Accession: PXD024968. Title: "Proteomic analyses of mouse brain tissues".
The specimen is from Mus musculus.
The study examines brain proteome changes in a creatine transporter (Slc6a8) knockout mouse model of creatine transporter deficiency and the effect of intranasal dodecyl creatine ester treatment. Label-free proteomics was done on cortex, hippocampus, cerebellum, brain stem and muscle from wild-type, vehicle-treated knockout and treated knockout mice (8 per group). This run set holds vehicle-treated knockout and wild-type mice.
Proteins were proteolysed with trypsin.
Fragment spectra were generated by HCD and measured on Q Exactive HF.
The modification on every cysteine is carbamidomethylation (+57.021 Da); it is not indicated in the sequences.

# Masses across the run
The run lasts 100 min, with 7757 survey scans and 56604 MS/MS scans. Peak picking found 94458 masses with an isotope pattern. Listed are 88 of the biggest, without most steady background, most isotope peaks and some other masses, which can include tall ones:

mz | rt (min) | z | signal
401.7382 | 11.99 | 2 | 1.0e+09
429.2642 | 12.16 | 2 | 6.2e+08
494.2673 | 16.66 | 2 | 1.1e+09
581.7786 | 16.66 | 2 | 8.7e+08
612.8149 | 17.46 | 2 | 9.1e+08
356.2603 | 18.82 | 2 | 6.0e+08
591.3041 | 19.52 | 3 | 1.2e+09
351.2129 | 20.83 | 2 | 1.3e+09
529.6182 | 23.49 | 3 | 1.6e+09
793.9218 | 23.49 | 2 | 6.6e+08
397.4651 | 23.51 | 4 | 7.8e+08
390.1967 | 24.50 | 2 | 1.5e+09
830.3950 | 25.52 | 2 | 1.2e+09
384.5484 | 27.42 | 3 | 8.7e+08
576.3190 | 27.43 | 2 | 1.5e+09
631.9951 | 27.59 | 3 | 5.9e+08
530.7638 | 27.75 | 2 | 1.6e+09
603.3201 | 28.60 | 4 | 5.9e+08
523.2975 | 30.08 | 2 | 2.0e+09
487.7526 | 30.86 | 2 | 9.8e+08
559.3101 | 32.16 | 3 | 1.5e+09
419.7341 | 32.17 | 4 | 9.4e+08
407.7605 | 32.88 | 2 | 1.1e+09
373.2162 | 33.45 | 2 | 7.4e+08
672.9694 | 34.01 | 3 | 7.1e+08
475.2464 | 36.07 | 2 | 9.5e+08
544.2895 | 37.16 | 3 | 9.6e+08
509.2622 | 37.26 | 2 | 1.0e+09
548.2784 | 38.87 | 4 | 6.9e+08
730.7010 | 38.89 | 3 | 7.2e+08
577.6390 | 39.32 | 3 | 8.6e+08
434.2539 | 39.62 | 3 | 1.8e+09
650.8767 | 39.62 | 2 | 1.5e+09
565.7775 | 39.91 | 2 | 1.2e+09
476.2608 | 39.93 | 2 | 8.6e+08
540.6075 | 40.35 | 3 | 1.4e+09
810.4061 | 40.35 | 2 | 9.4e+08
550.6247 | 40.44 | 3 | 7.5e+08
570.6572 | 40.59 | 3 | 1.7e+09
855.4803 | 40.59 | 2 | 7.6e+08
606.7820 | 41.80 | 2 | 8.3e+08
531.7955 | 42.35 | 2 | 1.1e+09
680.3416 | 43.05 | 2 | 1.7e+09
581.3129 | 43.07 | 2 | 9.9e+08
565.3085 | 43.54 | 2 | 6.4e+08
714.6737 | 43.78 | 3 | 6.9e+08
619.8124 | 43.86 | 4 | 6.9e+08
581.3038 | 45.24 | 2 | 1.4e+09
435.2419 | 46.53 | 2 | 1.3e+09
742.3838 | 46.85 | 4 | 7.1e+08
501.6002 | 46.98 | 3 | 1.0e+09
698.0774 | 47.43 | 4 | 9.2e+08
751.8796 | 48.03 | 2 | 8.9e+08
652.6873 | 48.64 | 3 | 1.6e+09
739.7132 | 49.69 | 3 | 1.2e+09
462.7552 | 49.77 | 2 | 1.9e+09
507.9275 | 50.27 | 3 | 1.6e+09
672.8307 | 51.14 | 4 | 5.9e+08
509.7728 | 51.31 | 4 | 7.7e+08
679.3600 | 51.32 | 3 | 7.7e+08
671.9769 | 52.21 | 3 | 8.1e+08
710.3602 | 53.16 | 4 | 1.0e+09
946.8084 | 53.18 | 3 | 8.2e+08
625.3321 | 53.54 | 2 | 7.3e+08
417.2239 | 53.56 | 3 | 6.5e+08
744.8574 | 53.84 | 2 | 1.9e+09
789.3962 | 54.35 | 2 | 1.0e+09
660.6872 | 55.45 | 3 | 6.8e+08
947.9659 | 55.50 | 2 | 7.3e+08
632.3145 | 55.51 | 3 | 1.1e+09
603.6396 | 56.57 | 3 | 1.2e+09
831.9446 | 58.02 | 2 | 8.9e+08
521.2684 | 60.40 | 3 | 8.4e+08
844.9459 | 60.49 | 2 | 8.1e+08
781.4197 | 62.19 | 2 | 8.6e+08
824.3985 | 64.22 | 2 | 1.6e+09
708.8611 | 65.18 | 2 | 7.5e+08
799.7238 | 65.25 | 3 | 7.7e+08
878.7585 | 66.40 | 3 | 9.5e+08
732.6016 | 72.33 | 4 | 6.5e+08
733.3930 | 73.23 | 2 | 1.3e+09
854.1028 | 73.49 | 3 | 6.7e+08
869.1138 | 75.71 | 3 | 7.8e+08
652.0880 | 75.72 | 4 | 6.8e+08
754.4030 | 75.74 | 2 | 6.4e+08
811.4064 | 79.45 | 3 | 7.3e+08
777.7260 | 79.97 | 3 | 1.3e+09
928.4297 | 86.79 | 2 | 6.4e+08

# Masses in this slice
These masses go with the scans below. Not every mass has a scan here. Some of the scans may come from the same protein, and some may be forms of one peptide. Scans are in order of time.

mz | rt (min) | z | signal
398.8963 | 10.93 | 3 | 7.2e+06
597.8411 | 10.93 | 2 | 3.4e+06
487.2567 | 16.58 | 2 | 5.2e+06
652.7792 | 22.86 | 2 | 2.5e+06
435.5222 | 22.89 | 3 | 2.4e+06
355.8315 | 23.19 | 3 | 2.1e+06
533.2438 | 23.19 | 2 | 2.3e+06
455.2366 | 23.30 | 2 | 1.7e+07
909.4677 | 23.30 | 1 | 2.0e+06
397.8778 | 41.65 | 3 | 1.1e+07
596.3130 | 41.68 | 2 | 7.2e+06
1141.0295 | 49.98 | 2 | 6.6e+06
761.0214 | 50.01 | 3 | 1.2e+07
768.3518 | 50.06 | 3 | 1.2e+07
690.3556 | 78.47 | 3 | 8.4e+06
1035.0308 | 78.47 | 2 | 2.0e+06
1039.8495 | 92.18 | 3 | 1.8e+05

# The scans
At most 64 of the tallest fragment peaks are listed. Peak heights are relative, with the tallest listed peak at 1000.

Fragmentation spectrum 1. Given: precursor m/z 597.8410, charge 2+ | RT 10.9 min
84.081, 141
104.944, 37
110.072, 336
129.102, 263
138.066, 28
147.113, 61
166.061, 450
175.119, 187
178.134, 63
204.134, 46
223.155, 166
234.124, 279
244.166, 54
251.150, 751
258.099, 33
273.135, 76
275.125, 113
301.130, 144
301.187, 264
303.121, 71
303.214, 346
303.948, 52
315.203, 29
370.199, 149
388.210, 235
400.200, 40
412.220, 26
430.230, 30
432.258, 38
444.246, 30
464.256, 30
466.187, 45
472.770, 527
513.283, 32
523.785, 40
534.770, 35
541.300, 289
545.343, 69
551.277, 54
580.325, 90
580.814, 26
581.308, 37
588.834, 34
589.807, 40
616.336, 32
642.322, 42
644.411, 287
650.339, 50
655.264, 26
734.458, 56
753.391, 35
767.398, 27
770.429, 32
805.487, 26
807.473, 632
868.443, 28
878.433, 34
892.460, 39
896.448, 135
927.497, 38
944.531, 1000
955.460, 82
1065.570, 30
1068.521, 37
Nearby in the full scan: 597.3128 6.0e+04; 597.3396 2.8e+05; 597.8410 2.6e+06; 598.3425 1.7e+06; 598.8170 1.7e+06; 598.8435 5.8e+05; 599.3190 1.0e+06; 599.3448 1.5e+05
Fragment ions:
175.119  y1
303.214  y2
432.258  y3
545.343  y4
644.411  y5
807.473  y6
944.531  y7
472.770  y7++
541.300  y8++
251.150  b2
388.210  b3
551.277  b4
650.339  b5
892.460  b7
927.497  y7-NH3
464.256  y7-NH3++
370.199  b3-H2O
223.155  a2
588.834  precursor-H2O++
273.135  internal-HY-CO
275.125  internal-HH
301.130  internal-HY
400.200  internal-HYV
513.283  internal-HYVI
84.081  imm. K-NH3
110.072  imm. H
Proposed sequence: IHHYVIEKR
Probability: 99%
Protein: Titin (Ttn, A2ASS6)
Probably mixed in: KLSDHSVEPGK [z=2] - y1 147.113, y2 204.134, y3 301.187, y4 430.230, b4 444.246, b5 581.308, y7 753.391, b8 896.448

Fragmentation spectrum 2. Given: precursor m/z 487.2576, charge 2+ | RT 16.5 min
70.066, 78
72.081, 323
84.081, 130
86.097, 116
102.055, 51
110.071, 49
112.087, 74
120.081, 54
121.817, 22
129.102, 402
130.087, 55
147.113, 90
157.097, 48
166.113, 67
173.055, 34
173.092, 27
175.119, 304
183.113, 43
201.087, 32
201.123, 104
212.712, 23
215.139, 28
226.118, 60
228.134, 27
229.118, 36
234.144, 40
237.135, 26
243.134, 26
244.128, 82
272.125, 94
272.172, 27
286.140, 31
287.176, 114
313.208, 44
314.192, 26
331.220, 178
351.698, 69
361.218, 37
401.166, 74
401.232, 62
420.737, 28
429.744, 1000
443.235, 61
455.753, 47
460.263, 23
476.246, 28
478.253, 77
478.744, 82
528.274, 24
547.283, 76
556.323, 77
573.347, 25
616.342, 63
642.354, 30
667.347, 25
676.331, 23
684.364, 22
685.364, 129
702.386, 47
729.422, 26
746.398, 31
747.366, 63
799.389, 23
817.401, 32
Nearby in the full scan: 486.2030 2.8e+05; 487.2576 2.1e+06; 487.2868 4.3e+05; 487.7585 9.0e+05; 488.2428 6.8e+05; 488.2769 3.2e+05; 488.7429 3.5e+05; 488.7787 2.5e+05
Fragment ions:
175.119  y1
331.220  y2
460.263  y3
573.347  y4
287.176  y4++
702.386  y5
351.698  y5++
401.232  y6++
429.744  y7++
173.055  b2
272.125  b3
401.166  b4
799.389  b7
313.208  y2-H2O
314.192  y2-NH3
443.235  y3-NH3
556.323  y4-NH3
685.364  y5-NH3
420.737  y7-H2O++
244.128  a3
478.253  precursor-H2O++
478.744  precursor-NH3++
129.102  internal-GV-CO
157.097  internal-GV
201.123  internal-VE-CO
215.139  internal-EI-CO
229.118  internal-VE
243.134  internal-EI
286.140  internal-GVE
528.274  internal-EIER
72.081  imm. V
86.097  imm. L/I
102.055  imm. E
112.087  imm. R-NH3
Proposed sequence: DGVEIERR
Probability: 99%
Protein: Titin (Ttn, A2ASS6)

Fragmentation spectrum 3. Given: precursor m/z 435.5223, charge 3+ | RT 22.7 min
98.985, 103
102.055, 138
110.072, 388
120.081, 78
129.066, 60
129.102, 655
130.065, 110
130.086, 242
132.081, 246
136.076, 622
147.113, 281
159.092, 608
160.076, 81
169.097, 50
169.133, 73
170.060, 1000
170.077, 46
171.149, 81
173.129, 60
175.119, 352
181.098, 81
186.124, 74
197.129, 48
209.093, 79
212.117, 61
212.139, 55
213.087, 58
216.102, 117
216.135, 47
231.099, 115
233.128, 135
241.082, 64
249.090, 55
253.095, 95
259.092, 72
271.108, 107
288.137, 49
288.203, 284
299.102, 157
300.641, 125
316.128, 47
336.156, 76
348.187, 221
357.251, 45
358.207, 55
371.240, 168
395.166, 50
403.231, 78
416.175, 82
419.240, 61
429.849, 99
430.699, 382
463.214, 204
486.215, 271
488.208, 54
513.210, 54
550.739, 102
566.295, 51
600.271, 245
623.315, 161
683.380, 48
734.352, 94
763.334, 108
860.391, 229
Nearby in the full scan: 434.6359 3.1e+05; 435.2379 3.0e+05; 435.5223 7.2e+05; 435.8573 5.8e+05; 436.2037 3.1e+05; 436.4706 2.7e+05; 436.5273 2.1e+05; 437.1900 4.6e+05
Fragment ions:
147.113  y1
348.187  y4
463.214  y5
600.271  y6
300.641  y6++
763.334  y7
860.391  y8
430.699  y8++
316.128  b2
129.102  y1-H2O
130.086  y1-NH3
216.135  y2-H2O
486.215  y9-H2O++
550.739  y10-H2O++
288.137  a2
429.849  precursor-NH3+++
231.099  internal-EE-CO
241.082  internal-EE-H2O
253.095  internal-HD
259.092  internal-EE
513.210  internal-PYHD
102.055  imm. E
110.072  imm. H
136.076  imm. Y
159.092  imm. W
Proposed sequence: WEEPYHDGGSK
Probability: 99%
Protein: Titin (Ttn, A2ASS6)

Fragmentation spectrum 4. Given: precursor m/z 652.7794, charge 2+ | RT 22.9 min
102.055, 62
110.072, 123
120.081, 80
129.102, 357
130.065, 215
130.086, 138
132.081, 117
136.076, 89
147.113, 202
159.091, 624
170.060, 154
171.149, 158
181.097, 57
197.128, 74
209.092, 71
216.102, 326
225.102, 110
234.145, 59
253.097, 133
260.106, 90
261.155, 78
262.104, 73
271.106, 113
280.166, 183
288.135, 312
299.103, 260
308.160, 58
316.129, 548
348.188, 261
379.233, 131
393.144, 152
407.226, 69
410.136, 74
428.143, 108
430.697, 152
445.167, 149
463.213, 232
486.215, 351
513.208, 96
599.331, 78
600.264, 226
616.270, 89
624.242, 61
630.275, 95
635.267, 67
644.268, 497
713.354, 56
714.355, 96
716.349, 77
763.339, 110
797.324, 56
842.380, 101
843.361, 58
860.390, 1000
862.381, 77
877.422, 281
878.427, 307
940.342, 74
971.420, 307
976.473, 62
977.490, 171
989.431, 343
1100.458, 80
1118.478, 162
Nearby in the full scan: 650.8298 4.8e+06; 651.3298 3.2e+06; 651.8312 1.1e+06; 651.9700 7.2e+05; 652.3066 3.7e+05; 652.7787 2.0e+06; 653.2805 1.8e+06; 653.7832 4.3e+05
The same neutral mass as scan 3, at another charge and at about the same time. Recurring here: scan 3's b2, y1, y4, y5, y6, y7, y8 and y8++.
Fragment ions:
147.113  y1
234.145  y2
348.188  y4
463.213  y5
600.264  y6
763.339  y7
860.390  y8
430.697  y8++
989.431  y9
1118.478  y10
316.129  b2
445.167  b3
129.102  y1-H2O
130.086  y1-NH3
842.380  y8-H2O
843.361  y8-NH3
971.420  y9-H2O
486.215  y9-H2O++
1100.458  y10-H2O
288.135  a2
644.268  precursor-NH3++
513.208  internal-PYHD
102.055  imm. E
110.072  imm. H
136.076  imm. Y
159.091  imm. W
Proposed sequence: WEEPYHDGGSK
Probability: 99%
Protein: Titin (Ttn, A2ASS6)

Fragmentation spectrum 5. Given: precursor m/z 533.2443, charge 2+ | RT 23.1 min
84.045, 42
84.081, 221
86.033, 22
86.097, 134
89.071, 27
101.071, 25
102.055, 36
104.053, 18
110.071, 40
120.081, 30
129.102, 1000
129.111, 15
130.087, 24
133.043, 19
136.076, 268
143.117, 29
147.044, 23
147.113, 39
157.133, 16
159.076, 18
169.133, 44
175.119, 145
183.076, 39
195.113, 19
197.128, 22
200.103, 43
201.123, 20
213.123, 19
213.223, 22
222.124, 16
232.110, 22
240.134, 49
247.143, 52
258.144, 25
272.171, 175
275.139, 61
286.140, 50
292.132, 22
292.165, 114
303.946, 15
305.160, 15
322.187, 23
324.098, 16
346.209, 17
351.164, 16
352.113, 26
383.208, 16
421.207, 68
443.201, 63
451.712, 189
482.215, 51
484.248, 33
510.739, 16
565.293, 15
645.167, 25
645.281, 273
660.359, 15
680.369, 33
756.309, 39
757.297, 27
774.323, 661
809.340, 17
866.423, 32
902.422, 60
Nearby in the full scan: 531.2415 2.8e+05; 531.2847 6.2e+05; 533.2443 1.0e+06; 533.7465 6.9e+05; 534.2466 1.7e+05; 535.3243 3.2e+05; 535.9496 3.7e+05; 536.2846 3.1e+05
Fragment ions:
175.119  y1
322.187  y2
482.215  y3
645.281  y4
774.323  y5
902.422  y6
451.712  y6++
292.165  b2
421.207  b3
305.160  y2-NH3
756.309  y5-H2O
757.297  y5-NH3
443.201  y6-NH3++
275.139  b2-NH3
240.134  internal-KE-H2O
258.144  internal-KE
324.098  internal-YC
84.045  imm. E-H2O
84.081  imm. K-NH3
102.055  imm. E
120.081  imm. F
133.043  imm. C(cam)
136.076  imm. Y
Proposed sequence: YKEYCFR
Probability: 99%
Protein: Titin (Ttn, A2ASS6)

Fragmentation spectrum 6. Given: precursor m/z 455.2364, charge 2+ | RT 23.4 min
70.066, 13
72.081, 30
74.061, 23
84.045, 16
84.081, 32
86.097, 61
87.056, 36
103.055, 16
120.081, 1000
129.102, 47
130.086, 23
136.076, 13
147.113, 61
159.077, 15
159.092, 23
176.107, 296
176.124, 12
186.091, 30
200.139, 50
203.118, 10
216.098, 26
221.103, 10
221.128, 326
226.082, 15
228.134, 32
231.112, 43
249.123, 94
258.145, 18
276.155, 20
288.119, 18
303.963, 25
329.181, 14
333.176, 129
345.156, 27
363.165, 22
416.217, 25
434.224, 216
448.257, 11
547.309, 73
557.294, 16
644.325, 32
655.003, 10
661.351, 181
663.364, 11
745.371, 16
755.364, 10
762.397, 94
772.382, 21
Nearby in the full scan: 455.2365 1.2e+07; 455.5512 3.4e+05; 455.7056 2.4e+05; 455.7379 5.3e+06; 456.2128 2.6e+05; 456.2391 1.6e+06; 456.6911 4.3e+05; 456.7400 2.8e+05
Fragment ions:
147.113  y1
276.155  y2
333.176  y3
434.224  y4
547.309  y5
661.351  y6
762.397  y7
249.123  b2
363.165  b3
129.102  y1-H2O
130.086  y1-NH3
258.145  y2-H2O
416.217  y4-H2O
644.325  y6-NH3
745.371  y7-NH3
231.112  b2-H2O
345.156  b3-H2O
221.128  a2
159.077  internal-TG
200.139  internal-NI-CO
216.098  internal-TN
228.134  internal-NI
288.119  internal-TGE
329.181  internal-TNI
74.061  imm. T
84.045  imm. E-H2O
84.081  imm. K-NH3
86.097  imm. L/I
87.056  imm. N
120.081  imm. F
Proposed sequence: FTNITGEK
Probability: 99%
Protein: Titin (Ttn, A2ASS6)

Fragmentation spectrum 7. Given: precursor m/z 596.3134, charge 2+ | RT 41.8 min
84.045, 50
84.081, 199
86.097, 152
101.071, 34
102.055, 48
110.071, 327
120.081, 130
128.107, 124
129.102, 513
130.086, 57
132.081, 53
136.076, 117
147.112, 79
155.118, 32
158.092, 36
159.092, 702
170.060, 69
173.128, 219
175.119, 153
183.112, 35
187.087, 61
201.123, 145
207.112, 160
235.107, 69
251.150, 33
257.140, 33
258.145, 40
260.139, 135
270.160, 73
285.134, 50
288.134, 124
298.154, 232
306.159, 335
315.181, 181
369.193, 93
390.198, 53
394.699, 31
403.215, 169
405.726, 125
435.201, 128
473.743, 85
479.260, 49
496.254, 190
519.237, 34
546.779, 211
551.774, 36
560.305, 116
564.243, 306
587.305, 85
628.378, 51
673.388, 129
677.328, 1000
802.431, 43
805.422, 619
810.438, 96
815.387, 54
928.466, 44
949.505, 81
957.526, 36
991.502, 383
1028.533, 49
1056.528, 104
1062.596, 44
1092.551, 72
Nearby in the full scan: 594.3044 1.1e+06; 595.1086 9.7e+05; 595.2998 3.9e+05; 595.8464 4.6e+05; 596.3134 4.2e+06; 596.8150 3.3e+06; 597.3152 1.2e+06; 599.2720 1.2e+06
Fragment ions:
175.119  y1
306.159  y2
435.201  y3
564.243  y4
677.328  y5
805.422  y6
403.215  y6++
991.502  y7
496.254  y7++
1092.551  y8
546.779  y8++
201.123  b2
628.378  b5
158.092  y1-NH3
394.699  y6-NH3++
183.112  b2-H2O
369.193  b3-H2O
173.128  a2
587.305  precursor-H2O++
260.139  internal-TW-CO
288.134  internal-TW
315.181  internal-WK
84.045  imm. E-H2O
84.081  imm. K-NH3
86.097  imm. L/I
102.055  imm. E
159.092  imm. W
Proposed sequence: VTWKLEEMR
Probability: 99%
Protein: Titin (Ttn, A2ASS6)

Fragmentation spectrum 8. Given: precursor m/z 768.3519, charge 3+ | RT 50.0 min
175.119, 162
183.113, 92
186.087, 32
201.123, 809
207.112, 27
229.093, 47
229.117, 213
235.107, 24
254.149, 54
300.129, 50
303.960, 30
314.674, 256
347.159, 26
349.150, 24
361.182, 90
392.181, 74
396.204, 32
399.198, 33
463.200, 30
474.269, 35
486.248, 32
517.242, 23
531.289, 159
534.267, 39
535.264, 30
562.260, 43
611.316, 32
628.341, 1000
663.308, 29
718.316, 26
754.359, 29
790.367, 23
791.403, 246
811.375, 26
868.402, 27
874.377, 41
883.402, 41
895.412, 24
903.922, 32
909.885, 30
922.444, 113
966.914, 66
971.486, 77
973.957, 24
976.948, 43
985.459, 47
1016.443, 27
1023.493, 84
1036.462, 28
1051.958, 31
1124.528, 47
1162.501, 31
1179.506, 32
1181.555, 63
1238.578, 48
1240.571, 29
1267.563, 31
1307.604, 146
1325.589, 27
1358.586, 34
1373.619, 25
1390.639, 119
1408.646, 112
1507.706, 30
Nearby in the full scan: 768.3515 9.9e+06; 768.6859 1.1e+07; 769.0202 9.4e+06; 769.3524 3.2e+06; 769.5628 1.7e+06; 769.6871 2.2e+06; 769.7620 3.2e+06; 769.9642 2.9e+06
Fragment ions:
175.119  y1
535.264  y4
883.402  y7
1267.563  y11
874.377  y16++
909.885  y17++
966.914  y18++
1016.443  y19++
1051.958  y20++
201.123  b2
1036.462  b11
183.113  b2-H2O
254.149  b3-H2O
868.402  b10-NH3
349.150  internal-SNF
Proposed sequence: VTAVNAAGNSEPSEASNFISCR + a sodium ion in place of a proton (+21.982 Da) (site open)
Probability: 40%
Protein: Titin (Ttn, A2ASS6), if the peptide is right

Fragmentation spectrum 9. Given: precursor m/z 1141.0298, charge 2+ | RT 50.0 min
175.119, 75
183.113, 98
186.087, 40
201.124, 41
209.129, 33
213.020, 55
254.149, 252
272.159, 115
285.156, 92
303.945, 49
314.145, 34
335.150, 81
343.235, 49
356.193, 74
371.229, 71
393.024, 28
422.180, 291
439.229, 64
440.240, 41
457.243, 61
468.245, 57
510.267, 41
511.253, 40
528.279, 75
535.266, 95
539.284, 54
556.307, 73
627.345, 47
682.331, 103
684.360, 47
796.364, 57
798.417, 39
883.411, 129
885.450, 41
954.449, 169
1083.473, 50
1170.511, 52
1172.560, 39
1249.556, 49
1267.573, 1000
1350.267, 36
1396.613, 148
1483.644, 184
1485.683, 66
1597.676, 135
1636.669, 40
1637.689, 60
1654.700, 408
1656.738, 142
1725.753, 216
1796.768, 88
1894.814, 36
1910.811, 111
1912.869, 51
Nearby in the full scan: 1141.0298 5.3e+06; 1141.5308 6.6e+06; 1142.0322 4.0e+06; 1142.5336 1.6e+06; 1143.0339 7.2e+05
Fragment ions:
175.119  y1
335.150  y2
422.180  y3
535.266  y4
682.331  y5
796.364  y6
883.411  y7
954.449  y8
1083.473  y9
1170.511  y10
1267.573  y11
1396.613  y12
1483.644  y13
1597.676  y14
1654.700  y15
1725.753  y16
1796.768  y17
1910.811  y18
201.124  b2
272.159  b3
371.229  b4
556.307  b6
627.345  b7
684.360  b8
798.417  b9
885.450  b10
1485.683  b16
1249.556  y11-H2O
1637.689  y15-NH3
183.113  b2-H2O
254.149  b3-H2O
468.245  b5-NH3
539.284  b6-NH3
343.235  a4
186.087  internal-NA
285.156  internal-AVN
314.145  internal-NAAG
356.193  internal-AVNA
Proposed sequence: VTAVNAAGNSEPSEASNFISCR
Probability: 99%
Protein: Titin (Ttn, A2ASS6)

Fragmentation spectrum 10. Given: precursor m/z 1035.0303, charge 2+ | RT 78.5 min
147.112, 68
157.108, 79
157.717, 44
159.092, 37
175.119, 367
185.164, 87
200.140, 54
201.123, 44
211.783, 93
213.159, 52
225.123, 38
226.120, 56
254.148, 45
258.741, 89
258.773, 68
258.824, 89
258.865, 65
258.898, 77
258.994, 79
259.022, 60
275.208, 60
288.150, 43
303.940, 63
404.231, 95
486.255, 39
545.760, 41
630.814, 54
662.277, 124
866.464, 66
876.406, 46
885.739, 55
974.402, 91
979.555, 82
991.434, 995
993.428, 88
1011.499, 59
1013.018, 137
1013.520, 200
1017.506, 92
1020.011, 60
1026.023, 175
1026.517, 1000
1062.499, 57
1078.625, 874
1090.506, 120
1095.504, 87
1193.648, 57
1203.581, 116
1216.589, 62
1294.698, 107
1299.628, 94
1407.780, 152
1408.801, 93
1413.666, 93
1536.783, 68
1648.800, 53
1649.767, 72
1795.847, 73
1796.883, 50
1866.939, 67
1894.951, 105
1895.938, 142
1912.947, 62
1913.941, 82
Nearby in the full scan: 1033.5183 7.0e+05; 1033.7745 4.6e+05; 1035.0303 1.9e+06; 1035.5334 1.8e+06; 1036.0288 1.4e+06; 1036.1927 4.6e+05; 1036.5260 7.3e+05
Fragment ions:
175.119  y1
866.464  y8
979.555  y9
1078.625  y10
1193.648  y11
1294.698  y12
1407.780  y13
1912.947  y17
288.150  b2
662.277  b5
876.406  b7
991.434  b8
1090.506  b9
545.760  b9++
1203.581  b10
630.814  b11++
1648.800  b15
1795.847  b16
1894.951  b17
157.108  y1-H2O
404.231  y3-NH3
1895.938  y17-NH3
974.402  b8-NH3
1062.499  a9
1866.939  a17
1026.023  precursor-H2O++
1026.517  precursor-NH3++
185.164  internal-VL-CO
201.123  internal-SL
213.159  internal-VL
1913.941  y17 iso1
Proposed sequence: RMNMEITDVLGSTSLFVR
Probability: 99%
Protein: Titin (Ttn, A2ASS6)

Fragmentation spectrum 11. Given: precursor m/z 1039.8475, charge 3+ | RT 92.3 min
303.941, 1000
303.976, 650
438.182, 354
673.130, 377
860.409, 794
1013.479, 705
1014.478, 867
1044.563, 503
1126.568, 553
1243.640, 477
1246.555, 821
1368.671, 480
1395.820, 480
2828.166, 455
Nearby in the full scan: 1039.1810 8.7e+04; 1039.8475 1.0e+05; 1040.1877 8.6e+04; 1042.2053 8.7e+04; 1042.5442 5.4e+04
Fragment ions:
438.182  y3
1013.479  y8
1126.568  y9
1368.671  y11
1044.563  b9
1014.478  y8 iso1
Proposed sequence: TTVSLEWARPVFDGGMEIIGYIIEMCK as its M+2 isotope
Probability: 60%
Protein: Titin (Ttn, A2ASS6), if the peptide is right

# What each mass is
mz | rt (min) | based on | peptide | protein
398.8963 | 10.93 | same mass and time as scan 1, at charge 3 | IHHYVIEKR | Ttn
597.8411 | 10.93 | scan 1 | IHHYVIEKR | Ttn
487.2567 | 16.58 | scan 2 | DGVEIERR | Ttn
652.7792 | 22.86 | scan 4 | WEEPYHDGGSK | Ttn
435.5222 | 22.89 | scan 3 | WEEPYHDGGSK | Ttn
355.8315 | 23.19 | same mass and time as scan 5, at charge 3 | YKEYCFR | Ttn
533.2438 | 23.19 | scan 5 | YKEYCFR | Ttn
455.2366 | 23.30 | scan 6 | FTNITGEK | Ttn
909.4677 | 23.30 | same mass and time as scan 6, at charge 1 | FTNITGEK | Ttn
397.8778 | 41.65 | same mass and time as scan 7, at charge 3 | VTWKLEEMR | Ttn
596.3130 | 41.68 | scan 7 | VTWKLEEMR | Ttn
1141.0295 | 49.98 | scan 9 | VTAVNAAGNSEPSEASNFISCR | Ttn
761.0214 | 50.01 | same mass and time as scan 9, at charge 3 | VTAVNAAGNSEPSEASNFISCR | Ttn
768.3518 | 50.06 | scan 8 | VTAVNAAGNSEPSEASNFISCR and a sodium ion in place of a proton (+21.982 Da), position not fixed by the fragments (only a guess) | Ttn, if the peptide is right
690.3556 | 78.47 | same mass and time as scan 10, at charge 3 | RMNMEITDVLGSTSLFVR | Ttn
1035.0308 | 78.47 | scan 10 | RMNMEITDVLGSTSLFVR | Ttn
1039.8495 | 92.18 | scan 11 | TTVSLEWARPVFDGGMEIIGYIIEMCK as its M+2 isotope (uncertain) | Ttn, if the peptide is right

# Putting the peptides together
- Scans 1, 2, 3, 4, 5, 6, 7, 9 and 10: 8 peptides of Titin (Ttn, A2ASS6). These scans cover residues 29784-29808, 29850-29857, 30269-30277, 30468-30476, 30597-30603, 30650-30660 and 31104-31125 of its 35213 residues. Scans 8 and 11 may belong here too.